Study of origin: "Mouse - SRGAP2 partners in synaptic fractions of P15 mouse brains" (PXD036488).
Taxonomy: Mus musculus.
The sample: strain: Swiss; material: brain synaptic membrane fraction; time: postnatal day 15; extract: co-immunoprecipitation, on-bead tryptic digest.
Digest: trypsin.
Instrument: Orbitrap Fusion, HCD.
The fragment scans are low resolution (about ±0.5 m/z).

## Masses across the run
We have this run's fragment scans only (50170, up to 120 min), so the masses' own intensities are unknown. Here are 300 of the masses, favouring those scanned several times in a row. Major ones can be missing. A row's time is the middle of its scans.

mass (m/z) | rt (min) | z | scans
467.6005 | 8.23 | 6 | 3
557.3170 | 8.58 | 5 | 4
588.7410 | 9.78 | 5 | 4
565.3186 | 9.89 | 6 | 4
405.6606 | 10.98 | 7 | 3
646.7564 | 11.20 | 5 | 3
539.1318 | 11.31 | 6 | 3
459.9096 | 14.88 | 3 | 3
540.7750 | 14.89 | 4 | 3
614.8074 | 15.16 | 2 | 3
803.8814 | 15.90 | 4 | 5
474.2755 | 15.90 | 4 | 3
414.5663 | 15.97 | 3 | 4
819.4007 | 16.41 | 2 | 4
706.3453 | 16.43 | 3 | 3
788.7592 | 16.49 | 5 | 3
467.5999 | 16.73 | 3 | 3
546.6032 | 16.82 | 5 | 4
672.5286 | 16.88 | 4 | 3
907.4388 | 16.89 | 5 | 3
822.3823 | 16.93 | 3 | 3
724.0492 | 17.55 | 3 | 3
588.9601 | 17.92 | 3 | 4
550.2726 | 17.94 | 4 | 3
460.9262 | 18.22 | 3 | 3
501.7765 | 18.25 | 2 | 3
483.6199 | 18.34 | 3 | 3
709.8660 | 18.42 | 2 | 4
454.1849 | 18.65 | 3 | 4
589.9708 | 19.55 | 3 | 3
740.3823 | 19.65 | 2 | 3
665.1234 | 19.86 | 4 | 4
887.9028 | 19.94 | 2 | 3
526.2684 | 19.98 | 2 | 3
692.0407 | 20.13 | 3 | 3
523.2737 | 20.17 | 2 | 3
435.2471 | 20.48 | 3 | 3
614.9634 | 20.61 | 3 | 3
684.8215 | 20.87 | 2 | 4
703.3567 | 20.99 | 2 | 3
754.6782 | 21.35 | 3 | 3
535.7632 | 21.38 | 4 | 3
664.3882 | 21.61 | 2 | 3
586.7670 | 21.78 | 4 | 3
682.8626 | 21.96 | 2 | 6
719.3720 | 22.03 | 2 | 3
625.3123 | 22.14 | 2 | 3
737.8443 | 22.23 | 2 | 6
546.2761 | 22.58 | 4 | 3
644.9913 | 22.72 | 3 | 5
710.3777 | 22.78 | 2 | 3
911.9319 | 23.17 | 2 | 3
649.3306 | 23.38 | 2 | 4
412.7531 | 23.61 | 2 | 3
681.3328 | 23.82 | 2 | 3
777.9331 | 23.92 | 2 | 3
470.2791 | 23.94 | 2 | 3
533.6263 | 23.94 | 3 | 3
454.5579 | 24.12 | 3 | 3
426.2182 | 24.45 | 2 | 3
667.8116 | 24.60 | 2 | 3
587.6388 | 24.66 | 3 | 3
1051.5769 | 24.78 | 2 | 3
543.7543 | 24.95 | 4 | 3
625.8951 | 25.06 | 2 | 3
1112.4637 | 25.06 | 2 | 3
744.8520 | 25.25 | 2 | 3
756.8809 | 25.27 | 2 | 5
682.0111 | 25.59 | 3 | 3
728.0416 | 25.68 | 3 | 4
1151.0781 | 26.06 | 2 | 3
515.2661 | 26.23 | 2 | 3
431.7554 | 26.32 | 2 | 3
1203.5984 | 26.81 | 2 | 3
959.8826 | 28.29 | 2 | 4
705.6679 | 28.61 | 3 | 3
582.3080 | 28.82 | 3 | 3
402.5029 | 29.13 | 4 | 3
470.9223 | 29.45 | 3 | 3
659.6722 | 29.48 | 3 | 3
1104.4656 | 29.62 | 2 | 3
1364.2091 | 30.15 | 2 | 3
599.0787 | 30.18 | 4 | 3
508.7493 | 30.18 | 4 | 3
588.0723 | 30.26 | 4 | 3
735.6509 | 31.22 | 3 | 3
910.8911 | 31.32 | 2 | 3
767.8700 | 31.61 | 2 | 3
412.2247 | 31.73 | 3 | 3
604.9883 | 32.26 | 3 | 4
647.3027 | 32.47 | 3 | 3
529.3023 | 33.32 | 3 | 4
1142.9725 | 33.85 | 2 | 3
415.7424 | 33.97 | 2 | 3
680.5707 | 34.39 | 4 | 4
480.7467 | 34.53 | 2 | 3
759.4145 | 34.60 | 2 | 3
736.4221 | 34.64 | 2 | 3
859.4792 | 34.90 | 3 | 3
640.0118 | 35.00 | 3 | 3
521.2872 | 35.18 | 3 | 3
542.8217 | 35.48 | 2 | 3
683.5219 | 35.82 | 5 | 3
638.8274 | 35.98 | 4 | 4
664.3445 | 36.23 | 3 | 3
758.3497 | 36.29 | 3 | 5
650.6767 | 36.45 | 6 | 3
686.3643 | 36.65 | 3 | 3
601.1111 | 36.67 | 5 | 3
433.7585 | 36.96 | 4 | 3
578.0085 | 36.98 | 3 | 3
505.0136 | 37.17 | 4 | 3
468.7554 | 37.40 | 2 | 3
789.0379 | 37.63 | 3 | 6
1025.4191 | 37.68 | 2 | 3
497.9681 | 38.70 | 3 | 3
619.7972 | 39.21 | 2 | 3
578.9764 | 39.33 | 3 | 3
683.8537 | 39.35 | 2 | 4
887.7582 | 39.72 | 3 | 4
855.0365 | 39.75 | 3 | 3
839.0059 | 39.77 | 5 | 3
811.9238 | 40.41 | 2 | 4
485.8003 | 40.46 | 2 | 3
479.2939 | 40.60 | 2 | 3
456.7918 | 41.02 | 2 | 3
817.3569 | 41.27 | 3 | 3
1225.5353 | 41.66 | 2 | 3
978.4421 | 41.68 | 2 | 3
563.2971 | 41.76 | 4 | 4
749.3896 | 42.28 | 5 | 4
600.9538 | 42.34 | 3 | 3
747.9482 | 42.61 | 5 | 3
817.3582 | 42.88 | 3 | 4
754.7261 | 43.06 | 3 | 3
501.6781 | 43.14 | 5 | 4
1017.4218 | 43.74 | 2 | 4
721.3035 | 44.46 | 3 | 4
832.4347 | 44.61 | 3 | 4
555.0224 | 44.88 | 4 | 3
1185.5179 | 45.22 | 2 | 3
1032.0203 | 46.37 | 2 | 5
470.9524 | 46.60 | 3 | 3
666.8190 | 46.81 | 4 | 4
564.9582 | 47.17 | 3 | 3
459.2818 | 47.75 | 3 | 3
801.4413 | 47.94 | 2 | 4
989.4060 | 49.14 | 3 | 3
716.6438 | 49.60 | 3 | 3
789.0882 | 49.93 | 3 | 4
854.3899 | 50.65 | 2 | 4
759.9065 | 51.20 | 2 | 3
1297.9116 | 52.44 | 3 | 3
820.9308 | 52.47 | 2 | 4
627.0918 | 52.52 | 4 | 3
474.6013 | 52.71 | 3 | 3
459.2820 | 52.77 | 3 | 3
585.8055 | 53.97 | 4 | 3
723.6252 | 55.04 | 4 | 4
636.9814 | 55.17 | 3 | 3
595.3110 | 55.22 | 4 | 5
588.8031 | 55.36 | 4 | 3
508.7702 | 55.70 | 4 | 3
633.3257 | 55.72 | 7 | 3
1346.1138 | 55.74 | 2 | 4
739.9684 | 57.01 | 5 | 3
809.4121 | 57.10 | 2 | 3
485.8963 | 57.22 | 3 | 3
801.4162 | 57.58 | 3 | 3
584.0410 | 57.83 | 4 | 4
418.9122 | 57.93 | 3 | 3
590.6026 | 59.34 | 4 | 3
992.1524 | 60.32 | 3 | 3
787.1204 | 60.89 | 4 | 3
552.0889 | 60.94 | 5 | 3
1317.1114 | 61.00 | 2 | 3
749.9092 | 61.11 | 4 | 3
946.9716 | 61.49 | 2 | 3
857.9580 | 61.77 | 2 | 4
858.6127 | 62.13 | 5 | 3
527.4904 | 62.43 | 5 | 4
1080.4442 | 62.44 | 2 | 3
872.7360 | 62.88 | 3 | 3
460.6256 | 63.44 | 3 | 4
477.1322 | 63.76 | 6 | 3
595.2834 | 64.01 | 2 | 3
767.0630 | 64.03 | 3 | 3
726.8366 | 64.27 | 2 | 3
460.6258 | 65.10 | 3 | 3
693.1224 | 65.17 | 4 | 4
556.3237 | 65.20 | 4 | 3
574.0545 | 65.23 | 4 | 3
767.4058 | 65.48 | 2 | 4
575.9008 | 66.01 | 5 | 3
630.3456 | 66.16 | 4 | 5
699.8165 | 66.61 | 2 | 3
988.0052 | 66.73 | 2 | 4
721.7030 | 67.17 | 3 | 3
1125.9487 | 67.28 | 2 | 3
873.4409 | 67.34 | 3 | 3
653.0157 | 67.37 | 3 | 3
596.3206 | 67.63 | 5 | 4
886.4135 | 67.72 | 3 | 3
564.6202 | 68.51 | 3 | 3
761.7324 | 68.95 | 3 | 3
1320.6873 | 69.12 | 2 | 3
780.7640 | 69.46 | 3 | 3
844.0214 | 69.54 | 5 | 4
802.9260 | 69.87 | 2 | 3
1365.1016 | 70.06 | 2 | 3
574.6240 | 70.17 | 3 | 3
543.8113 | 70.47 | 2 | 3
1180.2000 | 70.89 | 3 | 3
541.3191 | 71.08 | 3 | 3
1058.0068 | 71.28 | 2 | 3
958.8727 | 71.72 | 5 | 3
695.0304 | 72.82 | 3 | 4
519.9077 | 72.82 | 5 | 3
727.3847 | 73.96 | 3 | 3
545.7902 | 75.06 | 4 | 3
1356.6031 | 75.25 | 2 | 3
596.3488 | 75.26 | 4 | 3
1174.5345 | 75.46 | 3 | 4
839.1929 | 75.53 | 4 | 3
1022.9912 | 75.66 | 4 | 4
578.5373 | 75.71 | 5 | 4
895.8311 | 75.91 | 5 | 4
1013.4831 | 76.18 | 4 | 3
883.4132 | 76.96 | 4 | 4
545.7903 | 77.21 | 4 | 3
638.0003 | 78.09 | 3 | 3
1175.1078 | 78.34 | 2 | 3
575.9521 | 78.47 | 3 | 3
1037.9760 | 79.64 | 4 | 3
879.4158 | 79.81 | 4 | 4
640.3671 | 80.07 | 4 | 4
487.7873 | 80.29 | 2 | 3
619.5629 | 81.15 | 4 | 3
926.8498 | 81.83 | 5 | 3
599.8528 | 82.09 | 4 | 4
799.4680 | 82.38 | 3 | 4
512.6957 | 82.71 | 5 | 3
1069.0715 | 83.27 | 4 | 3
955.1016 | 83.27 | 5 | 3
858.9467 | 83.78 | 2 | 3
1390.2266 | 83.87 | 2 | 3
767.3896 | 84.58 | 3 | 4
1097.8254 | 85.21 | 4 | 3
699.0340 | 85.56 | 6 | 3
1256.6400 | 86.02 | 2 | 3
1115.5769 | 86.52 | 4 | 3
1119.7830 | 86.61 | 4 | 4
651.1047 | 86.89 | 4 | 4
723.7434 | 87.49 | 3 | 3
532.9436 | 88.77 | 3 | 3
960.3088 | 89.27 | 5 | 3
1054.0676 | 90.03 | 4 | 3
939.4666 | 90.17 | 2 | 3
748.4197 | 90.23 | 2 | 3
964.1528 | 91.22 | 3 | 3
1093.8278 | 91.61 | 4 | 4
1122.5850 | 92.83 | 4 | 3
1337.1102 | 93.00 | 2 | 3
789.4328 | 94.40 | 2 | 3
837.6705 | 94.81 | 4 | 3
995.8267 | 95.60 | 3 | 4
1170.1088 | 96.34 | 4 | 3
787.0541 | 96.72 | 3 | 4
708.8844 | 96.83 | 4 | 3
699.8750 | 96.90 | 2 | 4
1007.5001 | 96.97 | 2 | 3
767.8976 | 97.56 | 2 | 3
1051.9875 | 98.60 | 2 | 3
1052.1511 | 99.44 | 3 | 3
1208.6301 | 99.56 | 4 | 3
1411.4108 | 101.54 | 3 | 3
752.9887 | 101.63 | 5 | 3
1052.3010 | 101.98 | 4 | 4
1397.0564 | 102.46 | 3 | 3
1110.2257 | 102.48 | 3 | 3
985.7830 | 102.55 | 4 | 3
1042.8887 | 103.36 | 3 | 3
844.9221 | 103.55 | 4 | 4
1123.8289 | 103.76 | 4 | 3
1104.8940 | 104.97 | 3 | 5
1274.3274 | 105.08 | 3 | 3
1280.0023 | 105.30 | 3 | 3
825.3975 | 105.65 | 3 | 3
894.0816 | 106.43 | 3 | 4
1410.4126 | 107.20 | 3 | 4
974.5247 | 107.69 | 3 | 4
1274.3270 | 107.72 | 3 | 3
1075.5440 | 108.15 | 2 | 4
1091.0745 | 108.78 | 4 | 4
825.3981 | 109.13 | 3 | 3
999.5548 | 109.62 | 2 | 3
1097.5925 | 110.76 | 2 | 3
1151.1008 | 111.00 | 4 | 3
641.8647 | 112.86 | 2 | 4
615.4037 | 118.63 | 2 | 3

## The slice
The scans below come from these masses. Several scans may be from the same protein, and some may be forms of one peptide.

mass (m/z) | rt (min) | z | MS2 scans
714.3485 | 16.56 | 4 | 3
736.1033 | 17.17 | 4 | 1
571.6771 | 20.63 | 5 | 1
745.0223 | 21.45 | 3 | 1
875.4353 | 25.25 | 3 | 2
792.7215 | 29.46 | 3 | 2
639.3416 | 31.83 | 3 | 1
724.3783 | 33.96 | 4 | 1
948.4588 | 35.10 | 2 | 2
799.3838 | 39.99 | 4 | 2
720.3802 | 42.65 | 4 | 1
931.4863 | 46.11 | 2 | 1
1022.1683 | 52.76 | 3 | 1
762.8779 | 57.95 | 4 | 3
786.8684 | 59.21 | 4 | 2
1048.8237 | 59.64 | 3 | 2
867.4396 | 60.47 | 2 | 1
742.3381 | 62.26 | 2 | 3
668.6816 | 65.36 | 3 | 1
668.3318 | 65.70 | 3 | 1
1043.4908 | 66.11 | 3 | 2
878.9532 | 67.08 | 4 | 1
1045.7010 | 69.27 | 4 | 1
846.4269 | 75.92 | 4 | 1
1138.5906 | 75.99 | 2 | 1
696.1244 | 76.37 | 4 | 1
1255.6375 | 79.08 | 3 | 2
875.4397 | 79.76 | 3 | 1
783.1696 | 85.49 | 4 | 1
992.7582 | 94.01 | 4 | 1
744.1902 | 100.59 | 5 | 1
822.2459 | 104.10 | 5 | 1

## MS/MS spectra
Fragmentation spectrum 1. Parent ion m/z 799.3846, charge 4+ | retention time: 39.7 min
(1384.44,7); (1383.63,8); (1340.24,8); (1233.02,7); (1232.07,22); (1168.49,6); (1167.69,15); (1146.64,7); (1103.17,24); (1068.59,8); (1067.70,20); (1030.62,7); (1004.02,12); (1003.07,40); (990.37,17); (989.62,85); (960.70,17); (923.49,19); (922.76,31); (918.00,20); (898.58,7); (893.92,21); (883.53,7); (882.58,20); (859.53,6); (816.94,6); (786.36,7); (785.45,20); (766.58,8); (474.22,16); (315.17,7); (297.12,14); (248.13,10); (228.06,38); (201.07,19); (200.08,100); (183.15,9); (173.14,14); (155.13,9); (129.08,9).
Candidate: NISLSSEEEAEGLAGHPRVAPQQCSEPETK via the M+1 peak (0.99)
Fragment ions: 248.13 = y2, 474.22 = y4, 1146.64 = y10, 785.45 = y14++, 882.58 = y16++, 918.00 = y17++, 1003.07 = y19++, 1067.70 = y20++, 1103.17 = y21++, 1167.69 = y22++, 1232.07 = y23++, 1340.24 = y25++, 893.92 = y25+++, 1383.63 = y26++, 922.76 = y26+++, 960.70 = y27+++, 228.06 = b2, 315.17 = b3, 129.08 = y1-H2O, 297.12 = b3-H2O, 200.08 = a2

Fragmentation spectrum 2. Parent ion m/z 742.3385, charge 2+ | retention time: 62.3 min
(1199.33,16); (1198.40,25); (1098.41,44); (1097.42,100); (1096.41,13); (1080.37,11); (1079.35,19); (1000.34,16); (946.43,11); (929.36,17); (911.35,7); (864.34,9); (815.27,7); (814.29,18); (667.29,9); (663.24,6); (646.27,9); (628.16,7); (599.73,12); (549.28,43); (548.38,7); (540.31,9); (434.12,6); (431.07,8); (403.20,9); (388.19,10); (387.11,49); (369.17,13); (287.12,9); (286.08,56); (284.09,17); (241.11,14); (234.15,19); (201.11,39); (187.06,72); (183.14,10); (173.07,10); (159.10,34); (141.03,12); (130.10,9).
Candidate: EVCNCPPLSGPDPR (0.70)
Fragment ions: 387.11 = y3, 549.28 = b5, 646.27 = b6, 1000.34 = b10, 1097.42 = b11, 369.17 = y3-H2O, 1079.35 = b11-H2O, 201.11 = a2, 388.19 = y3 13C, 1098.41 = b11 13C

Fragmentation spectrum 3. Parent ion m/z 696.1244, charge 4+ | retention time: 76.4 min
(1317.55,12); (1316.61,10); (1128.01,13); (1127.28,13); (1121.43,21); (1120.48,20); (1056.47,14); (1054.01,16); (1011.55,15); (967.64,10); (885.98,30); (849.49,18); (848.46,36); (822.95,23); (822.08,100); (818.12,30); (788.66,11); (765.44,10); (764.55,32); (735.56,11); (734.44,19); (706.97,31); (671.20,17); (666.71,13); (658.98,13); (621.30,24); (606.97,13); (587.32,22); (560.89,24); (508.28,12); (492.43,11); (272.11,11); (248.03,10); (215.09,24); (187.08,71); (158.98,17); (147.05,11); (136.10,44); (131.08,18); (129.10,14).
Candidate: SAIVHLINYQDDAELATRALPELTK (0.99)
Fragment ions: 147.05 = y1, 248.03 = y2, 587.32 = y5, 606.97 = y11++, 706.97 = y13++, 764.55 = y14++, 822.08 = y15++, 885.98 = y16++, 967.64 = y17++, 158.98 = b2, 272.11 = b3, 508.28 = b5, 621.30 = b6, 734.44 = b7, 848.46 = b8, 1011.55 = b9, 129.10 = y1-H2O, 131.08 = a2, 671.20 = b18+++ or y12++, 136.10 = immonium Y, 735.56 = b7 13C, 849.49 = b8 13C

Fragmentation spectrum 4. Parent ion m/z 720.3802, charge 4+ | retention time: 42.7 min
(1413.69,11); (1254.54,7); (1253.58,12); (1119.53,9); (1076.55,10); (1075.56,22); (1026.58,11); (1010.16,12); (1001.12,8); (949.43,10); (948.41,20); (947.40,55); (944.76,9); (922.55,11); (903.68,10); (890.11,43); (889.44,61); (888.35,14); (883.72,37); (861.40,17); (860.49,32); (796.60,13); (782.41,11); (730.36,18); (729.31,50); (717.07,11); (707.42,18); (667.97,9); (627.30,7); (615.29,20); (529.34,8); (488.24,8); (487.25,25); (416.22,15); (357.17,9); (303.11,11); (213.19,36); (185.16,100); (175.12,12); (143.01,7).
Candidate: LVGSEQAPGRDKNIPAGLQSMNQALQR (0.99)
Fragment ions: 175.12 = y1, 303.11 = y2, 416.22 = y3, 487.25 = y4, 615.29 = y5, 729.31 = y6, 860.49 = y7, 947.40 = y8, 1413.69 = y13, 707.42 = y13++, 889.44 = y25+++, 922.55 = y26+++, 213.19 = b2, 357.17 = b4, 782.41 = b8, 1010.16 = b20++, 143.01 = y2-H2O++, 529.34 = y9-H2O++, 1001.12 = b20-H2O++, 185.16 = a2, 667.97 = b13-H2O++ or b20-H2O+++, 1075.56 = y9 or b21++, 488.24 = y4 13C, 730.36 = y6 13C, 861.40 = y7 13C, 948.41 = y8 13C

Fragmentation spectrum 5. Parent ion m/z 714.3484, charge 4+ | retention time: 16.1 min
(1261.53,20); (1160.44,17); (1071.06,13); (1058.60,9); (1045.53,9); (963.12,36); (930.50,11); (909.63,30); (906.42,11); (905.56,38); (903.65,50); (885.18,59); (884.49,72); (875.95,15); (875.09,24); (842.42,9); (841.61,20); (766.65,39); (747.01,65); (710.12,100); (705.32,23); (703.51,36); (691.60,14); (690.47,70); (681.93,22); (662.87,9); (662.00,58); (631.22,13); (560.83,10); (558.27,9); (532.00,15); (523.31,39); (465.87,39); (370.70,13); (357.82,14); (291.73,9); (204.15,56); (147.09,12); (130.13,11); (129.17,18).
Candidate: RAPTRGTPPWSDGLTTDDSERPQEGK (0.99)
Fragment ions: 147.09 = y1, 204.15 = y2, 558.27 = y5, 357.82 = y6++, 930.50 = y8, 465.87 = y8++, 1045.53 = y9, 523.31 = y9++, 1160.44 = y10, 1261.53 = y11, 631.22 = y11++, 291.73 = b5++, 370.70 = b7++, 560.83 = b10++, 662.00 = b12++, 690.47 = b13++, 747.01 = b14++, 532.00 = b15+++, 905.56 = b17++, 963.12 = b18++, 1071.06 = b20++, 841.61 = b23+++, 884.49 = b24+++, 903.65 = b25+++, 129.17 = a1 or y1-H2O, 766.65 = y14++ or b21+++, 710.12 = prec-H2O++++

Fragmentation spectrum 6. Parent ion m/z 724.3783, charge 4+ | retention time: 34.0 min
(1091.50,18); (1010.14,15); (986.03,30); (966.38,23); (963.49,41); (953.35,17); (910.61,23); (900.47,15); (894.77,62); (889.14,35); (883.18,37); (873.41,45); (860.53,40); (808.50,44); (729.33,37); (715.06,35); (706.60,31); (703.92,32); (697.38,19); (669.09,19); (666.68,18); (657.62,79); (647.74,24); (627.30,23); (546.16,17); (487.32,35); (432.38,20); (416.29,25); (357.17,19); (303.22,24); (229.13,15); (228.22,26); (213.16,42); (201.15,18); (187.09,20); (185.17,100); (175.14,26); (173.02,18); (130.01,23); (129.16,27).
Compared with scan 4, the neutral mass is about 15.99 Da heavier. The peaks in common include that scan's b2, b4, b20++, y1, y2, y3, y4 and y6. Moved by the same mass, divided by the ion's charge: scan 4's y8 to 963.49, y25+++ to 894.77.
Candidate: LVGSEQAPGRDKNIPAGLQSM[Oxidation]NQALQR (0.90)
Fragment ions: 175.14 = y1, 303.22 = y2, 416.29 = y3, 487.32 = y4, 729.33 = y6, 963.49 = y8, 1091.50 = y9, 894.77 = y25+++, 213.16 = b2, 357.17 = b4, 966.38 = b19++, 1010.14 = b20++, 808.50 = b16-H2O++, 185.17 = a2

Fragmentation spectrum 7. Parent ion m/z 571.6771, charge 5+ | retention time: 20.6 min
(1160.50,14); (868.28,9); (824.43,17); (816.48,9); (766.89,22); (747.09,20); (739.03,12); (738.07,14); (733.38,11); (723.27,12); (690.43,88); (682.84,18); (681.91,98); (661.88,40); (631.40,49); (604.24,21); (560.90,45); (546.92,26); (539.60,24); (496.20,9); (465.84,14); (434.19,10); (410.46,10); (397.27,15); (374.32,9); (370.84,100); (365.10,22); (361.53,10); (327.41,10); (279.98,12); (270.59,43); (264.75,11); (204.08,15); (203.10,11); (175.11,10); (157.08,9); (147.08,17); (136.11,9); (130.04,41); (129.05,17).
The same neutral mass as scan 5, in a different charge state, but 5 min later. The peaks in common include scan 5's b12++, b13++, b14++, y1, y2, y8++, y10 and y11++.
Candidate: RAPTRGTPPWSDGLTTDDSERPQEGK (0.90)
Fragment ions: 147.08 = y1, 204.08 = y2, 465.84 = y8++, 1160.50 = y10, 631.40 = y11++, 766.89 = y14++, 824.43 = y15++, 868.28 = y16++, 370.84 = b7++, 560.90 = b10++, 661.88 = b12++, 690.43 = b13++, 747.09 = b14++, 130.04 = y1-NH3, 723.27 = b7-NH3, 129.05 = a1 or y1-H2O, 604.24 = b11++ or b17+++, 738.07 = b14-H2O++ or y13++

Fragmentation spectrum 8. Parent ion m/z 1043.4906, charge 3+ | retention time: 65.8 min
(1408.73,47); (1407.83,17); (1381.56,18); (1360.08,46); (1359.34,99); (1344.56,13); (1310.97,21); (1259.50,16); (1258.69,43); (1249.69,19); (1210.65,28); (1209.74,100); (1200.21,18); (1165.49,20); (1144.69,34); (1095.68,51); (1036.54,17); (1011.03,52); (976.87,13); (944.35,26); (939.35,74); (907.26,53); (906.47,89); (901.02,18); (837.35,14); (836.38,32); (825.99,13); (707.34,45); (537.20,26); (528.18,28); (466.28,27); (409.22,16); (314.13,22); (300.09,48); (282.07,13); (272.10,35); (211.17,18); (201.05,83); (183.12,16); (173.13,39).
Candidate: SLLPSDPMPSKNISLS[Phospho]SEEEAEGLAGHPR (0.50); or SLLPSDPMPSKNIS[Phospho]LSSEEEAEGLAGHPR (0.35); or SLLPSDPMPSKNISLSS[Phospho]EEEAEGLAGHPR (0.10)
Fragment ions (best match): 272.10 = y2, 409.22 = y3, 466.28 = y4, 537.20 = y5, 707.34 = y7, 836.38 = y8, 1036.54 = y10, 1165.49 = y11, 1381.56 = y13, 1144.69 = y21++, 1258.69 = y23++, 1360.08 = y25++, 1407.83 = y26++, 976.87 = y27+++, 201.05 = b2, 314.13 = b3, 944.35 = y27-H3PO4+++, 183.12 = b2-H2O, 173.13 = a2, 901.02 = y25-H2O+++ or y25-NH3+++, 939.35 = y26+++ or y18-H3PO4++, 1095.68 = y21-H3PO4++ or y20++, 1209.74 = y23-H3PO4++ or y22++, 1249.69 = y23-H2O++ or b12-H2O, 1011.03 = prec-H3PO4+++, 837.35 = y8 13C

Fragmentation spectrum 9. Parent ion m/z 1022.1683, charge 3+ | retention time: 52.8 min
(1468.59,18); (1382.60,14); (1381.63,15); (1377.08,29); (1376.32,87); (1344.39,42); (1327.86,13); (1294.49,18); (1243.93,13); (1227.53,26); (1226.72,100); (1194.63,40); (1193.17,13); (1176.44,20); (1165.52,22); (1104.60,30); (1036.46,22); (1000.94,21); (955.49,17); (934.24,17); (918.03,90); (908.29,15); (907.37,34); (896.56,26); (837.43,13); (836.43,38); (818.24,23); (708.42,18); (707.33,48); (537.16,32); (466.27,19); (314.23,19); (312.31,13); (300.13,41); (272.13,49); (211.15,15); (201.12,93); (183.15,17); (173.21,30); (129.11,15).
Candidate: SLLPSDPM[Oxidation]PSKNISLSSEEEAEGLAGHPR (0.99)
Fragment ions: 272.13 = y2, 466.27 = y4, 537.16 = y5, 707.33 = y7, 836.43 = y8, 907.37 = y9, 1036.46 = y10, 1165.52 = y11, 1294.49 = y12, 1381.63 = y13, 1468.59 = y14, 1104.60 = y21++, 1226.72 = y23++, 1327.86 = y25++, 1376.32 = y26++, 918.03 = y26+++, 955.49 = y27+++, 201.12 = b2, 314.23 = b3, 183.15 = b2-H2O, 173.21 = a2, 818.24 = y23+++ or y8-H2O, 708.42 = y7 13C, 837.43 = y8 13C, 908.29 = y9 13C, 1382.60 = y13 13C

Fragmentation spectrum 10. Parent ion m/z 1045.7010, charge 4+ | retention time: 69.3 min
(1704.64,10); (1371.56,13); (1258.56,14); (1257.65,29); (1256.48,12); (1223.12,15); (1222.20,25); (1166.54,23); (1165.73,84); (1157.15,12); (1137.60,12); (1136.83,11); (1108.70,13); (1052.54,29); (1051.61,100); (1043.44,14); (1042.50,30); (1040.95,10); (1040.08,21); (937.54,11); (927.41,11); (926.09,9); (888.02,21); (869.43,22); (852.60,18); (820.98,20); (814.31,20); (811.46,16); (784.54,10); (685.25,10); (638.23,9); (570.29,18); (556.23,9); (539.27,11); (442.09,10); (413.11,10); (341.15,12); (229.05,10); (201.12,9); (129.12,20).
Candidate: VGAKGPQQDS[Phospho]DSDDGEALGGNPMVAGFQDDVDIEDQTHGK (0.45); or VGAKGPQQDSDS[Phospho]DDGEALGGNPMVAGFQDDVDIEDQTHGK (0.45)
Fragment ions (best match): 341.15 = y3, 442.09 = y4, 570.29 = y5, 685.25 = y6, 814.31 = y7, 927.41 = y8, 1042.50 = y9, 1256.48 = y11, 1371.56 = y12, 852.60 = y15++, 888.02 = y16++, 937.54 = y17++, 1051.61 = y19++, 1108.70 = y20++, 1136.83 = y21++, 1165.73 = y22++, 1222.20 = y23++, 1257.65 = y24++, 413.11 = b5, 638.23 = b7, 869.43 = b17++, 926.09 = b18++, 1040.08 = b21++, 129.12 = a2 or y1-H2O, 1043.44 = y9 13C

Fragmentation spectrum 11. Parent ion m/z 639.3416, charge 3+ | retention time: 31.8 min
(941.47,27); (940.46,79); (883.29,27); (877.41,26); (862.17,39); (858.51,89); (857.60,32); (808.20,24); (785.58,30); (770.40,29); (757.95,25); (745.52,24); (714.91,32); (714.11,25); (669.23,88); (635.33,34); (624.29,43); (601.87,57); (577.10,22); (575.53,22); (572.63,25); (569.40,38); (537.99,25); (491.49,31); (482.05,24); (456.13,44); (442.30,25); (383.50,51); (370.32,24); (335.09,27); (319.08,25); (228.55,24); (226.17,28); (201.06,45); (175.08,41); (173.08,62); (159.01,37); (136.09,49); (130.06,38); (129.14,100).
Candidate: [Acetyl]-ASPSRQPPLGGSGLLHGSR (0.99)
Fragment ions: 175.08 = y1, 319.08 = y3, 456.13 = y4, 228.55 = y4++, 569.40 = y5, 370.32 = y7++, 442.30 = y9++, 940.46 = y10, 624.29 = y13++, 858.51 = y17++, 572.63 = y17+++, 601.87 = y18+++, 201.06 = b2, 669.23 = b6, 335.09 = b6++, 173.08 = a2, 941.47 = y10 13C

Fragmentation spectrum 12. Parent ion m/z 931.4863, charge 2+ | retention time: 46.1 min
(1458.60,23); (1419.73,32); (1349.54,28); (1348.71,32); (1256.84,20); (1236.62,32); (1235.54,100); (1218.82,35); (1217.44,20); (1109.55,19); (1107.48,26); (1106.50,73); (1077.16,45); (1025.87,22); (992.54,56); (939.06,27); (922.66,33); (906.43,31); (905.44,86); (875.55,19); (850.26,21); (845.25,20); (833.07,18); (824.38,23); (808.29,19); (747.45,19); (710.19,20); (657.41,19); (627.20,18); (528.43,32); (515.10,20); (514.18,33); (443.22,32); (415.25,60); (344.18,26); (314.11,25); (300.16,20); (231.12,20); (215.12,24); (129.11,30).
Candidate: VDVEALENSPGATYIRK (0.99)
Fragment ions: 808.29 = y7, 905.44 = y8, 992.54 = y9, 1106.50 = y10, 1235.54 = y11, 1348.71 = y12, 1419.73 = y13, 824.38 = y15++, 215.12 = b2, 314.11 = b3, 443.22 = b4, 514.18 = b5, 627.20 = b6, 129.11 = y1-H2O, 415.25 = a4, 922.66 = prec-H2O++, 906.43 = y8 13C, 1107.48 = y10 13C, 1236.62 = y11 13C, 1349.54 = y12 13C

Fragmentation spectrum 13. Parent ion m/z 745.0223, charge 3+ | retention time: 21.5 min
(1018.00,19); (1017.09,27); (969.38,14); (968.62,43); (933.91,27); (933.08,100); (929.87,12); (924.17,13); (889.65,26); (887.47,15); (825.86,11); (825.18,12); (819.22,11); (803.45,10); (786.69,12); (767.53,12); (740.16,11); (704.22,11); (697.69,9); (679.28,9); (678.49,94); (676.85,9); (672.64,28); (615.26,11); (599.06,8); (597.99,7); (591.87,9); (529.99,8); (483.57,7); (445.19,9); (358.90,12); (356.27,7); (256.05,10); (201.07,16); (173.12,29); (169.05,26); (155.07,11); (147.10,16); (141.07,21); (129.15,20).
Candidate: EAPASQESQFTDRYPEHLK (0.90)
Fragment ions: 147.10 = y1, 825.86 = y13++, 889.65 = y14++, 933.08 = y15++, 968.62 = y16++, 1017.09 = y17++, 678.49 = y17+++, 201.07 = b2, 129.15 = y1-H2O, 173.12 = a2

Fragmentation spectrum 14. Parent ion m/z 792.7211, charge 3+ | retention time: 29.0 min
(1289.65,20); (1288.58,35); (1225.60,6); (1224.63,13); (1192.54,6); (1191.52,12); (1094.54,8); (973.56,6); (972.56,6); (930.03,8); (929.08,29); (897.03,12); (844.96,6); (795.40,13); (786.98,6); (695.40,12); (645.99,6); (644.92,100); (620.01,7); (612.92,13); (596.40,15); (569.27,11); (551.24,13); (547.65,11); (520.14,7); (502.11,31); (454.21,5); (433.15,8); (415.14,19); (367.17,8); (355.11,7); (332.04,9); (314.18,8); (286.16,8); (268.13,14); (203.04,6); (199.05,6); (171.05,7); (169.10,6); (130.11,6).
Candidate: [Acetyl]-SSDTSPAVVTTPPPPSM[Oxidation]PHKER (0.99)
Fragment ions: 569.27 = y4, 1094.54 = y9, 547.65 = y9++, 1191.52 = y10, 596.40 = y10++, 1288.58 = y11, 644.92 = y11++, 695.40 = y12++, 844.96 = y15++, 929.08 = y17++, 972.56 = y18++, 130.11 = b1, 332.04 = b3, 433.15 = b4, 520.14 = b5, 286.16 = y2-H2O, 551.24 = y4-H2O, 199.05 = b2-H2O, 314.18 = b3-H2O, 502.11 = b5-H2O, 415.14 = b4-H2O or y3-NH3, 795.40 = y14++ or y6-H2O, 1192.54 = y10 13C, 1289.65 = y11 13C

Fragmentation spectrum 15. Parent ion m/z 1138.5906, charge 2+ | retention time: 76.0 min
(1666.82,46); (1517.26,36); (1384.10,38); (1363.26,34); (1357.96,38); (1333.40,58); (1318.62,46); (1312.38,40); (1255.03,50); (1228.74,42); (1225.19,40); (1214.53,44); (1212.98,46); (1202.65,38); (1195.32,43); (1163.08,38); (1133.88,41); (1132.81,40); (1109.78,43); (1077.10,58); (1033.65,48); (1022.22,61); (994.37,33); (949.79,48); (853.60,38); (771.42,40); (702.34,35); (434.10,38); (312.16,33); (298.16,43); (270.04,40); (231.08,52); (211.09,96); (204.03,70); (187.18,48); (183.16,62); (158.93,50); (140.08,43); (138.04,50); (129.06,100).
Candidate: unidentified

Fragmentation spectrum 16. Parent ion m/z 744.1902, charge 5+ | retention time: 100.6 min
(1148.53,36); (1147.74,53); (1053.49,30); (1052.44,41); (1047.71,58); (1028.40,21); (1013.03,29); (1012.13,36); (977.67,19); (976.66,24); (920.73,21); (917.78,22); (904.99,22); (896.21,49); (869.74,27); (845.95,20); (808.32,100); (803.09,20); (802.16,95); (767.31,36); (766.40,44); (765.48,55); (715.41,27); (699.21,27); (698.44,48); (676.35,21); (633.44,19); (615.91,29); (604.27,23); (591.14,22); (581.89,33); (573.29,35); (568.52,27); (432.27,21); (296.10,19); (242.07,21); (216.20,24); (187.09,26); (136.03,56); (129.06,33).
Candidate: QYKPVVYSNTIQSLAAIVRAMDTLGVEYGDKER via the M+2 peak (0.85)
Fragment ions: 432.27 = y3, 604.27 = y5, 767.31 = y6, 896.21 = y7, 1052.44 = y9, 976.66 = y17++, 1012.13 = y18++, 1047.71 = y19++, 1147.74 = y21++, 765.48 = y21+++, 808.32 = y22+++, 845.95 = y23+++, 917.78 = y25+++, 715.41 = b6, 591.14 = b10++, 136.03 = immonium Y, 1053.49 = y9 13C

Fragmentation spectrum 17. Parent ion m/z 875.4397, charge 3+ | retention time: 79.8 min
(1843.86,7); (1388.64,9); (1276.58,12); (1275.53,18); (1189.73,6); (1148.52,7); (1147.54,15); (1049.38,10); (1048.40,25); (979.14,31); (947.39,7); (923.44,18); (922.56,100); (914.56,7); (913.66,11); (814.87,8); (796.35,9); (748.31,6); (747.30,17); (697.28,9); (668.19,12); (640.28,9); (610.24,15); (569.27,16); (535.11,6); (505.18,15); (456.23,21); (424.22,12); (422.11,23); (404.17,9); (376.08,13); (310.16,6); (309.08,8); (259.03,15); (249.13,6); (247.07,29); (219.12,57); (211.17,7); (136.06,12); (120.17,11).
Candidate: FVEEYIPTQEIQVTSIHWNYK (0.99)
Fragment ions: 424.22 = y3, 610.24 = y4, 747.30 = y5, 947.39 = y7, 1048.40 = y8, 1147.54 = y9, 1275.53 = y10, 1388.64 = y11, 1843.86 = y15, 922.56 = y15++, 979.14 = y16++, 1189.73 = y19++, 247.07 = b2, 376.08 = b3, 505.18 = b4, 668.19 = b5, 913.66 = y15-H2O++, 219.12 = a2, 640.28 = a5, 814.87 = y13-NH3++ or y13-H2O++, 136.06 = immonium Y, 748.31 = y5 13C, 1049.38 = y8 13C, 1148.52 = y9 13C, 1276.58 = y10 13C

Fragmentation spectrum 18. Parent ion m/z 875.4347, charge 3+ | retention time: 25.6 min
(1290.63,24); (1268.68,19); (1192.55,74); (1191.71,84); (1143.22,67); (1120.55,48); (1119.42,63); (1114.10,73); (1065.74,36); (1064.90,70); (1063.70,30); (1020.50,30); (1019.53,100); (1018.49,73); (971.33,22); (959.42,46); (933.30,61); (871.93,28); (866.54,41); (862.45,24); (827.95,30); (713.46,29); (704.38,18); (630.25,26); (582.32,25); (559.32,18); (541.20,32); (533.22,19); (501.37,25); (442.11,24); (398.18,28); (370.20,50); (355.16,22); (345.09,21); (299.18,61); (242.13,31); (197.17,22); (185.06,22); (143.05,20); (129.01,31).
Candidate: unidentified

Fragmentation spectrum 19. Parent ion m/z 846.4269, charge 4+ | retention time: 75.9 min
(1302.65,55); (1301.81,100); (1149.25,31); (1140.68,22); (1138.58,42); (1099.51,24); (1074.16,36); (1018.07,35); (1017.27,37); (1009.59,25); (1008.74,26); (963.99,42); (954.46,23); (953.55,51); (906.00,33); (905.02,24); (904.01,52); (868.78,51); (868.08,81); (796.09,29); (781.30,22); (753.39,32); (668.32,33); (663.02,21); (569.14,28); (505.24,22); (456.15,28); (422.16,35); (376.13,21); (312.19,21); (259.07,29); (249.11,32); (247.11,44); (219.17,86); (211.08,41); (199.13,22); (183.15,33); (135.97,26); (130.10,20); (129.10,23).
Against scan 17, the neutral mass is about 758.38 Da heavier. Shared peaks include scan 17's b2, b3, b4 and b5. Moved by the same mass, divided by the ion's charge: scan 17's y15++ to 1301.81 (y22++ here).
Candidate: FVEEYIPTQEIQVTSIHWNYKTTDDVVK (0.90)
Fragment ions: 904.01 = y15++, 953.55 = y16++, 1017.27 = y17++, 1074.16 = y18++, 1138.58 = y19++, 1301.81 = y22++, 868.08 = y22+++, 906.00 = y23+++, 247.11 = b2, 376.13 = b3, 505.24 = b4, 668.32 = b5, 781.30 = b6, 129.10 = y1-H2O, 1149.25 = b19-H2O++, 219.17 = a2, 753.39 = y12++ or a6, 135.97 = immonium Y

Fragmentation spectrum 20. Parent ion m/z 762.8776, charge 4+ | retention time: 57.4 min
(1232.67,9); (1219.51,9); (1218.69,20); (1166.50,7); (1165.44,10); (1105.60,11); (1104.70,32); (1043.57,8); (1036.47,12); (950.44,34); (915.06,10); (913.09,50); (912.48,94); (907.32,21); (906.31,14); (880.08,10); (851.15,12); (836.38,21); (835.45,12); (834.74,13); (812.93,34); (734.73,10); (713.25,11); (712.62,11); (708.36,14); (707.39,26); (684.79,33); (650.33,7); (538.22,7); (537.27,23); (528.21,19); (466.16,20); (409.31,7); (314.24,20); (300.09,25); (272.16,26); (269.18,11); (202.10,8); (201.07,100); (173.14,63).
Compared with scan 9, the neutral mass is about 16.00 Da lighter. The peaks in common include scan 9's y4, y5, y7, y8, y9, y10, y11 and y21++. Moved by the same mass, divided by the ion's charge: scan 9's y23++ to 1218.69, y26+++ to 912.48, y27+++ to 950.44.
Candidate: SLLPSDPMPSKNISLSSEEEAEGLAGHPR (0.99)
Fragment ions: 272.16 = y2, 409.31 = y3, 466.16 = y4, 537.27 = y5, 269.18 = y5++, 650.33 = y6, 707.39 = y7, 836.38 = y8, 907.32 = y9, 1036.47 = y10, 1165.44 = y11, 528.21 = y15+++, 1104.70 = y21++, 1218.69 = y23++, 812.93 = y23+++, 851.15 = y24+++, 880.08 = y25+++, 912.48 = y26+++, 950.44 = y27+++, 201.07 = b2, 314.24 = b3, 173.14 = a2, 734.73 = y14++ or b14++, 834.74 = b16++ or y16++, 538.22 = y5 13C, 708.36 = y7 13C, 1166.50 = y11 13C

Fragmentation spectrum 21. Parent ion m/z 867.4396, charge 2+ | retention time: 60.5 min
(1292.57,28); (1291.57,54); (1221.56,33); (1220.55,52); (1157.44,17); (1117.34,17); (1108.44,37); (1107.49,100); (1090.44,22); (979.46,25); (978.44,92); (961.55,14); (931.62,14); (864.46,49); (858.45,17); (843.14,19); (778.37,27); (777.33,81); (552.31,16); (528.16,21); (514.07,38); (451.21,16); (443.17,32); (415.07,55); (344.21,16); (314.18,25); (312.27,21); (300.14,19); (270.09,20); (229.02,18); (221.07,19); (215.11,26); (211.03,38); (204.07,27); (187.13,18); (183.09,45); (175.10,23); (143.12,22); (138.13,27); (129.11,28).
Against scan 12, the neutral mass is about 128.09 Da lighter. Shared peaks include that scan's b2, b3, b4 and b5. Moved by the same mass: scan 12's y8 to 777.33 (y7 here), y9 to 864.46 (y8 here), y10 to 978.44 (y9 here), y11 to 1107.49 (y10 here), y12 to 1220.55 (y11 here).
Candidate: VDVEALENSPGATYIR (0.99)
Fragment ions: 175.10 = y1, 451.21 = y3, 552.31 = y4, 777.33 = y7, 864.46 = y8, 978.44 = y9, 1107.49 = y10, 1220.55 = y11, 1291.57 = y12, 215.11 = b2, 314.18 = b3, 443.17 = b4, 514.07 = b5, 270.09 = y2-H2O, 1090.44 = y10-NH3, 187.13 = a2, 858.45 = prec-H2O++, 778.37 = y7 13C, 979.46 = y9 13C, 1108.44 = y10 13C, 1221.56 = y11 13C, 1292.57 = y12 13C

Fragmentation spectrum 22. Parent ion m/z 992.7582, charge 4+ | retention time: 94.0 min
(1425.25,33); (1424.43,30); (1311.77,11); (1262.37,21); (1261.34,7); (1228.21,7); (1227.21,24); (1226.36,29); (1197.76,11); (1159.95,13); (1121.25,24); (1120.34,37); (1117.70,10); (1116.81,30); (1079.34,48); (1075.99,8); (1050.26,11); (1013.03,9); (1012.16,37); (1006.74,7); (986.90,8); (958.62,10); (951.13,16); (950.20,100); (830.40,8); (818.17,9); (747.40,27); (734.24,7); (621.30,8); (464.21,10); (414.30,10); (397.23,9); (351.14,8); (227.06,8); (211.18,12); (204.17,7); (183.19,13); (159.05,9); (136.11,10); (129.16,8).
Candidate: ASGYLELSNWPEVAPDPSVRNVEVIESAKEWTPLGK (0.90)
Fragment ions: 204.17 = y2, 414.30 = y4, 830.40 = y7, 958.62 = y8, 1120.34 = y20++, 747.40 = y20+++, 1226.36 = y22++, 818.17 = y22+++, 1424.43 = y26++, 950.20 = y26+++, 1012.16 = y27+++, 1050.26 = y28+++, 1079.34 = y29+++, 1159.95 = y31+++, 621.30 = b6, 734.24 = b7, 129.16 = y1-H2O, 397.23 = y4-NH3, 1075.99 = b20-H2O++, 464.21 = a5, 351.14 = y6++ or a4, 1116.81 = y10 or y30+++, 136.11 = immonium Y

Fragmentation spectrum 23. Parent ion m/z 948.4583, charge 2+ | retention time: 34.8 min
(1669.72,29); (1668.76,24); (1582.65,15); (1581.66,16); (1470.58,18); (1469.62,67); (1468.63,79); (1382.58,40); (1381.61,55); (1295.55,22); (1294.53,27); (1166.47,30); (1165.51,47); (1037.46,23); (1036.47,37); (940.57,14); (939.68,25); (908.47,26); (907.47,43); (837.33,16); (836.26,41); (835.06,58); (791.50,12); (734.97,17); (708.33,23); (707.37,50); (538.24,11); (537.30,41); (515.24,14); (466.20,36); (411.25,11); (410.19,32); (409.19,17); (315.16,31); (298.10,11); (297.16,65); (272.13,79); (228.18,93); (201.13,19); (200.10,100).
Against scan 20, this peptide measures about 1152.58 Da lighter. The peaks in common include scan 20's y2, y3, y4, y5, y7, y9, y10 and y11.
Candidate: NISLSSEEEAEGLAGHPR (0.99)
Fragment ions: 272.13 = y2, 409.19 = y3, 466.20 = y4, 537.30 = y5, 707.37 = y7, 907.47 = y9, 1036.47 = y10, 1165.51 = y11, 1294.53 = y12, 1381.61 = y13, 1468.63 = y14, 734.97 = y14++, 1581.66 = y15, 791.50 = y15++, 1668.76 = y16, 835.06 = y16++, 228.18 = b2, 315.16 = b3, 515.24 = b5, 297.16 = b3-H2O, 410.19 = b4-H2O, 200.10 = a2, 939.68 = prec-H2O++, 538.24 = y5 13C, 708.33 = y7 13C, 908.47 = y9 13C, 1037.46 = y10 13C, 1166.47 = y11 13C, 1295.55 = y12 13C, 1382.58 = y13 13C, 1469.62 = y14 13C, 1582.65 = y15 13C, 1669.72 = y16 13C

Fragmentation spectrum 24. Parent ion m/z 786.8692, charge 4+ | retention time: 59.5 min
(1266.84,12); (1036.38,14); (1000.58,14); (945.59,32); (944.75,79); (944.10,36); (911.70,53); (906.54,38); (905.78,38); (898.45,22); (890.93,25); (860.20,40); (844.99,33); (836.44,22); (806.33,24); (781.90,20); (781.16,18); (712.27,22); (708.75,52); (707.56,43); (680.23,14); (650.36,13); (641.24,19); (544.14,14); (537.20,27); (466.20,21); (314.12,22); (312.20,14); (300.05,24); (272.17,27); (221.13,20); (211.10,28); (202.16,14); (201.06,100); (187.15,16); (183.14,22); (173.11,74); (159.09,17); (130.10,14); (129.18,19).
Candidate: SLLPSDPM[Oxidation]PSKNISLS[Phospho]SEEEAEGLAGHPR (0.25); or SLLPSDPM[Oxidation]PSKNISLSS[Phospho]EEEAEGLAGHPR (0.20); or SLLPSDPM[Oxidation]PSKNIS[Phospho]LSSEEEAEGLAGHPR (0.20); or SLLPSDPM[Oxidation]PS[Phospho]KNISLSSEEEAEGLAGHPR (0.10)
Fragment ions (best match): 272.17 = y2, 466.20 = y4, 537.20 = y5, 650.36 = y6, 836.44 = y8, 1036.38 = y10, 1266.84 = y23++, 844.99 = y23+++, 944.75 = y26+++, 201.06 = b2, 314.12 = b3, 183.14 = b2-H2O, 173.11 = a2

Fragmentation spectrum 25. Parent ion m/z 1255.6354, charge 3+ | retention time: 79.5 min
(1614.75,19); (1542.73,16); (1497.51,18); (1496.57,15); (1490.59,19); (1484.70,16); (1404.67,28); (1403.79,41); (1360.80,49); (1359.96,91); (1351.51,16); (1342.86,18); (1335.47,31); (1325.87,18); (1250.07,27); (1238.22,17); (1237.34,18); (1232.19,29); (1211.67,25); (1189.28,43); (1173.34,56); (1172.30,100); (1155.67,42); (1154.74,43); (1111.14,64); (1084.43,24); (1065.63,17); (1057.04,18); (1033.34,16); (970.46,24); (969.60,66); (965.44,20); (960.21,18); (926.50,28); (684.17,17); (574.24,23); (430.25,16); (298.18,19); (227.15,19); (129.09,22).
Candidate: SLPESLM[Oxidation]WSPSLISPSVPSTESTPSPKPGAAEAPSVK (0.90)
Fragment ions: 430.25 = y4, 926.50 = y10, 1335.47 = y14, 969.60 = y20++, 1111.14 = y23++, 1154.74 = y24++, 1359.96 = y28++, 1496.57 = y30++, 1189.28 = y35+++, 298.18 = b3, 1057.04 = b20++, 1497.51 = b29++, 129.09 = y1-H2O, 1250.07 = prec-H2O+++

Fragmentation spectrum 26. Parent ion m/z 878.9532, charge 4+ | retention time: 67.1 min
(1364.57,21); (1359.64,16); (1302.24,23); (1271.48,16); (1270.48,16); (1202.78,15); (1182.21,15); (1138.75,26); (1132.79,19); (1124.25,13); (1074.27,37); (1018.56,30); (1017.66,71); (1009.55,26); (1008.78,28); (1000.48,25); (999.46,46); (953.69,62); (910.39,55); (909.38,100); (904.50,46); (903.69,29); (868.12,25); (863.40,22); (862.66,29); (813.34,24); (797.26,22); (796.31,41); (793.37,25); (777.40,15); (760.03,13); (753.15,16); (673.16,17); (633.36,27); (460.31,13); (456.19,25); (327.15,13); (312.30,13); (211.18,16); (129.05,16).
Candidate: KFVEEYIPTQEIQVTSIHWNYKTTDDVVK via the M+2 peak (0.90)
Fragment ions: 460.31 = y4, 777.40 = y7, 953.69 = y16++, 1017.66 = y17++, 1074.27 = y18++, 1138.75 = y19++, 1202.78 = y20++, 868.12 = y22+++, 633.36 = b5, 796.31 = b6, 909.38 = b7, 1364.57 = b11, 129.05 = y1-H2O, 327.15 = y3-H2O, 903.69 = b15++ or y15++, 797.26 = b6 13C, 910.39 = b7 13C

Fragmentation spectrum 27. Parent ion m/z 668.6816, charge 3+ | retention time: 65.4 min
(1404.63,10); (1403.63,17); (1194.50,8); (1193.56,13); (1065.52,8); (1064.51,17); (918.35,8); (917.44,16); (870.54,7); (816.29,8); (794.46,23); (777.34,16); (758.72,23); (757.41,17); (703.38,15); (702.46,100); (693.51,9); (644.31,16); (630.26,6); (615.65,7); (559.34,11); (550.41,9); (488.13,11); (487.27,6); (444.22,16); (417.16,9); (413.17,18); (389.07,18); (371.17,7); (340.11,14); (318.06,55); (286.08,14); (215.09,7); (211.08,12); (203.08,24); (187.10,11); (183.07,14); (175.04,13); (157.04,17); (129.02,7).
Candidate: NMKNIPLKFIWDINEE (0.90)
Fragment ions: 1193.56 = y9, 1403.63 = y11, 702.46 = y11++, 758.72 = y12++, 816.29 = y13++, 488.13 = b4, 487.27 = y4-NH3, 794.46 = b7-NH3, 693.51 = b11++ or y11-H2O++, 1194.50 = y9 13C, 1404.63 = y11 13C

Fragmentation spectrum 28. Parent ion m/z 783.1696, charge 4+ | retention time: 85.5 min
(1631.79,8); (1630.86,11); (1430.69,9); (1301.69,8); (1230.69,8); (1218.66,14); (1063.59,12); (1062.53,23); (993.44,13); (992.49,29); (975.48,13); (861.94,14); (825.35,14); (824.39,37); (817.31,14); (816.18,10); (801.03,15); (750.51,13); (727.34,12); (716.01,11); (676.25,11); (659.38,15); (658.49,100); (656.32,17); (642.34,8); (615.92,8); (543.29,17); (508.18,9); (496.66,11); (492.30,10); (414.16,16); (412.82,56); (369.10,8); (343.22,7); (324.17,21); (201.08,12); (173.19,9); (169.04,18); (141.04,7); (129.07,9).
Candidate: SIISRLFGTSPAAEVTPSPPEPAPALEAPAR (0.99)
Fragment ions: 343.22 = y3, 414.16 = y4, 543.29 = y5, 656.32 = y6, 727.34 = y7, 824.39 = y8, 412.82 = y8++, 992.49 = y10, 496.66 = y10++, 1218.66 = y12, 658.49 = y13++, 750.51 = y15++, 801.03 = y16++, 201.08 = b2, 817.31 = b7, 975.48 = b9, 1062.53 = b10, 615.92 = b12++, 1301.69 = b13, 1430.69 = b14, 716.01 = b14++, 1630.86 = b16, 816.18 = b16++, 642.34 = a6 or b13-H2O++, 825.35 = y8 13C, 993.44 = y10 13C, 1063.59 = b10 13C, 1631.79 = b16 13C

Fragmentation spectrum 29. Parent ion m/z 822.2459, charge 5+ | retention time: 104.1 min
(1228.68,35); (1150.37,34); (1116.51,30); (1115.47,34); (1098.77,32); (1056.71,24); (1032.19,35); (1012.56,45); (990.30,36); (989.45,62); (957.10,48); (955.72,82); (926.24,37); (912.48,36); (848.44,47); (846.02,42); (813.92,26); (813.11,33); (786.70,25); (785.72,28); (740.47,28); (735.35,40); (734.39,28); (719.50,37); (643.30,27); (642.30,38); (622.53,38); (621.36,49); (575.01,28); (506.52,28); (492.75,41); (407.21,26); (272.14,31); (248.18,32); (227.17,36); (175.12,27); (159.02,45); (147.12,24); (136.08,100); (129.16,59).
Candidate: SAIVHLINYQDDAELATRALPELTKLLNDEDPVVVTK via the M+3 peak (0.98)
Fragment ions: 147.12 = y1, 248.18 = y2, 642.30 = y6, 1115.47 = y10, 1228.68 = y11, 735.35 = y13++, 955.72 = y17++, 1012.56 = y18++, 912.48 = y25+++, 989.45 = y27+++, 1032.19 = y28+++, 159.02 = b2, 272.14 = b3, 621.36 = b6, 734.39 = b7, 848.44 = b8, 506.52 = b9++, 785.72 = b14++ or y14++, 136.08 = immonium Y, 1116.51 = y10 13C

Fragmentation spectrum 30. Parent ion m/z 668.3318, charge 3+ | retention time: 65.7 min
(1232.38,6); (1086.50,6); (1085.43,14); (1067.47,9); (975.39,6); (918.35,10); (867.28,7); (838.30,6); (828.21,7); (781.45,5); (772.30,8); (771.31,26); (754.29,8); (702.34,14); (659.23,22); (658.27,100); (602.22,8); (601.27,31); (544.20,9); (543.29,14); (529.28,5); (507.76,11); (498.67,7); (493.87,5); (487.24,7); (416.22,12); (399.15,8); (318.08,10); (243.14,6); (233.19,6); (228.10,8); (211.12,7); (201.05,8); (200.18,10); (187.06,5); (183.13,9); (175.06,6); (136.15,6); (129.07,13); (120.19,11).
Candidate: EQKAADELEAFLGGGAPGSR (0.99)
Fragment ions: 175.06 = y1, 416.22 = y4, 487.24 = y5, 544.20 = y6, 601.27 = y7, 658.27 = y8, 771.31 = y9, 918.35 = y10, 772.30 = b7, 507.76 = b9++, 1085.43 = b10, 543.29 = b10++, 1232.38 = b11, 702.34 = b13++, 399.15 = y4-NH3, 867.28 = b8-H2O, 1067.47 = b10-H2O, 754.29 = b7-H2O or y9-NH3, 120.19 = immonium F, 602.22 = y7 13C, 659.23 = y8 13C, 1086.50 = b10 13C

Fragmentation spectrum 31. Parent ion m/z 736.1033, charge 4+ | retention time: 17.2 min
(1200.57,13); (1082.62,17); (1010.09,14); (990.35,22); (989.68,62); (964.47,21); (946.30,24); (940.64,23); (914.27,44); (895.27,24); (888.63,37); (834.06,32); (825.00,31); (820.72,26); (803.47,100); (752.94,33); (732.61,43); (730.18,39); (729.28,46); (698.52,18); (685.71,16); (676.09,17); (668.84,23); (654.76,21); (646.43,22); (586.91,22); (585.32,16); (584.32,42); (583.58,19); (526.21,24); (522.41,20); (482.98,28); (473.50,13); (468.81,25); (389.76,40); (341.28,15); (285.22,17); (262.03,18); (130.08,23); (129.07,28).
Candidate: APTRGTPPWSDGLTTDDSERPQEGKDK (0.99)
Fragment ions: 262.03 = y2, 752.94 = y13++, 803.47 = y14++, 888.63 = y16++, 989.68 = y18++, 1082.62 = y19++, 482.98 = b5, 341.28 = b7++, 964.47 = b9, 526.21 = b10++, 583.58 = b11++, 668.84 = b13++, 389.76 = b8++ or y3, 946.30 = b9-H2O or y17++

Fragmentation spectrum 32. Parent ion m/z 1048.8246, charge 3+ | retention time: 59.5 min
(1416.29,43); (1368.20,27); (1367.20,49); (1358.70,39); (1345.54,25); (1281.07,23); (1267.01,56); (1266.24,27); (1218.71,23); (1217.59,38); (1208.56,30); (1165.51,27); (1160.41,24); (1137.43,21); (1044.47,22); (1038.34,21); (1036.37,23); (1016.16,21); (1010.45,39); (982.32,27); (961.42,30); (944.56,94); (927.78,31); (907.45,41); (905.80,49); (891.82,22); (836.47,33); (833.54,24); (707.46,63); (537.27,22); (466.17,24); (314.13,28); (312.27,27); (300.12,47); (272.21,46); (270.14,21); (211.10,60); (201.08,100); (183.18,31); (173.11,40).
Candidate: SLLPSDPM[Oxidation]PS[Phospho]KNISLSSEEEAEGLAGHPR (0.30); or SLLPSDPM[Oxidation]PSKNISLS[Phospho]SEEEAEGLAGHPR (0.25); or SLLPSDPM[Oxidation]PSKNIS[Phospho]LSSEEEAEGLAGHPR (0.20); or SLLPSDPM[Oxidation]PSKNISLSS[Phospho]EEEAEGLAGHPR (0.15)
Fragment ions (best match): 272.21 = y2, 466.17 = y4, 537.27 = y5, 707.46 = y7, 836.47 = y8, 907.45 = y9, 1036.37 = y10, 1165.51 = y11, 891.82 = y17++, 1267.01 = y23++, 1416.29 = y26++, 944.56 = y26+++, 982.32 = y27+++, 201.08 = b2, 314.13 = b3, 183.18 = b2-H2O, 1345.54 = b12-H2O, 833.54 = b16-H3PO4++, 173.11 = a2, 1217.59 = y23-H3PO4++ or y22++, 1367.20 = y26-H3PO4++ or y25++, 1016.16 = prec-H3PO4+++

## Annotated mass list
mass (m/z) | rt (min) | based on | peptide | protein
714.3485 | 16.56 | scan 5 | RAPTRGTPPWSDGLTTDDSERPQEGK | Rabl6
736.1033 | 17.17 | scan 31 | APTRGTPPWSDGLTTDDSERPQEGKDK | Rabl6
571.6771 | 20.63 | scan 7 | RAPTRGTPPWSDGLTTDDSERPQEGK | Rabl6
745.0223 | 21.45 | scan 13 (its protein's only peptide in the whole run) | EAPASQESQFTDRYPEHLK | Ccdc59 (rests on one peptide)
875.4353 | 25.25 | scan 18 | unknown | -
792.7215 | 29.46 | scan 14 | [Acetyl]-SSDTSPAVVTTPPPPSM[Oxidation]PHKER | Add3
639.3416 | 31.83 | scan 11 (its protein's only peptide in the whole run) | [Acetyl]-ASPSRQPPLGGSGLLHGSR | Lysmd1 (rests on one peptide)
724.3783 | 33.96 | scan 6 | LVGSEQAPGRDKNIPAGLQSM[Oxidation]NQALQR | Rabl6
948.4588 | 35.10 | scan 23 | NISLSSEEEAEGLAGHPR | Rabl6
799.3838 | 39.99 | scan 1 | NISLSSEEEAEGLAGHPRVAPQQCSEPETK via the M+1 peak | Rabl6
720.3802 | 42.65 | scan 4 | LVGSEQAPGRDKNIPAGLQSMNQALQR | Rabl6
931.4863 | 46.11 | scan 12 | VDVEALENSPGATYIRK | Srp72
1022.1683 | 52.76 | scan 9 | SLLPSDPM[Oxidation]PSKNISLSSEEEAEGLAGHPR | Rabl6
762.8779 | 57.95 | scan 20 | SLLPSDPMPSKNISLSSEEEAEGLAGHPR | Rabl6
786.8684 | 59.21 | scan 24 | SLLPSDPM[Oxidation]PSKNISLS[Phospho]SEEEAEGLAGHPR (only a guess) | Rabl6, if the peptide is right
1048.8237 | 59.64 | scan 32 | SLLPSDPM[Oxidation]PS[Phospho]KNISLSSEEEAEGLAGHPR (site uncertain) | Rabl6
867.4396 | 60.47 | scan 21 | VDVEALENSPGATYIR | Srp72
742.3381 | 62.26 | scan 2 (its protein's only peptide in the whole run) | EVCNCPPLSGPDPR (uncertain) | Oma1, if the peptide is right (rests on one peptide)
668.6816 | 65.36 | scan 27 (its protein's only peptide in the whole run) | NMKNIPLKFIWDINEE | Sult3a1 (rests on one peptide)
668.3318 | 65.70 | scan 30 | EQKAADELEAFLGGGAPGSR | Rabl6
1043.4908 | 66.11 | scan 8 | SLLPSDPMPSKNISLS[Phospho]SEEEAEGLAGHPR (site uncertain) | Rabl6
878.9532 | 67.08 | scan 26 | KFVEEYIPTQEIQVTSIHWNYKTTDDVVK via the M+2 peak | Rabl6
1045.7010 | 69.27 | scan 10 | VGAKGPQQDS[Phospho]DSDDGEALGGNPMVAGFQDDVDIEDQTHGK (site uncertain) | Rabl6
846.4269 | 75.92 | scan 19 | FVEEYIPTQEIQVTSIHWNYKTTDDVVK | Rabl6
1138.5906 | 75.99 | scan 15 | unknown | -
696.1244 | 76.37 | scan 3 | SAIVHLINYQDDAELATRALPELTK | Jup
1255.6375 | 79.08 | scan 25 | SLPESLM[Oxidation]WSPSLISPSVPSTESTPSPKPGAAEAPSVK | Ncan
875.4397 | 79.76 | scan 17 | FVEEYIPTQEIQVTSIHWNYK | Rabl6
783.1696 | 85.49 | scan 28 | SIISRLFGTSPAAEVTPSPPEPAPALEAPAR | Rabl6
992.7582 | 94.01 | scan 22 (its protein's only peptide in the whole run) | ASGYLELSNWPEVAPDPSVRNVEVIESAKEWTPLGK | Ap3b1 (rests on one peptide)
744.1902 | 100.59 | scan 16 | QYKPVVYSNTIQSLAAIVRAMDTLGVEYGDKER via the M+2 peak | Gnao1
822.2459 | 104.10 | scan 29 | SAIVHLINYQDDAELATRALPELTKLLNDEDPVVVTK via the M+3 peak | Jup

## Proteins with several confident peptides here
- Scans 1, 4, 5, 6, 7, 8, 9, 10, 17, 19, 20, 23, 26, 28, 30, 31 and 32: 12 peptides of Rab-like protein 6 (Rabl6, Q5U3K5). These scans cover residues 8-34, 67-95, 368-398, 427-507, 520-547 and 696-715 of its 725 residues. Scan 24 may belong here too.
- Scans 3 and 29: 2 peptides of Junction plakoglobin (Jup, Q02257). These scans cover residues 125-161 of its 745 residues.
- Scans 12 and 21: 2 peptides of Signal recognition particle subunit SRP72 (Srp72, F8VQC1). These scans cover residues 516-532 of its 671 residues.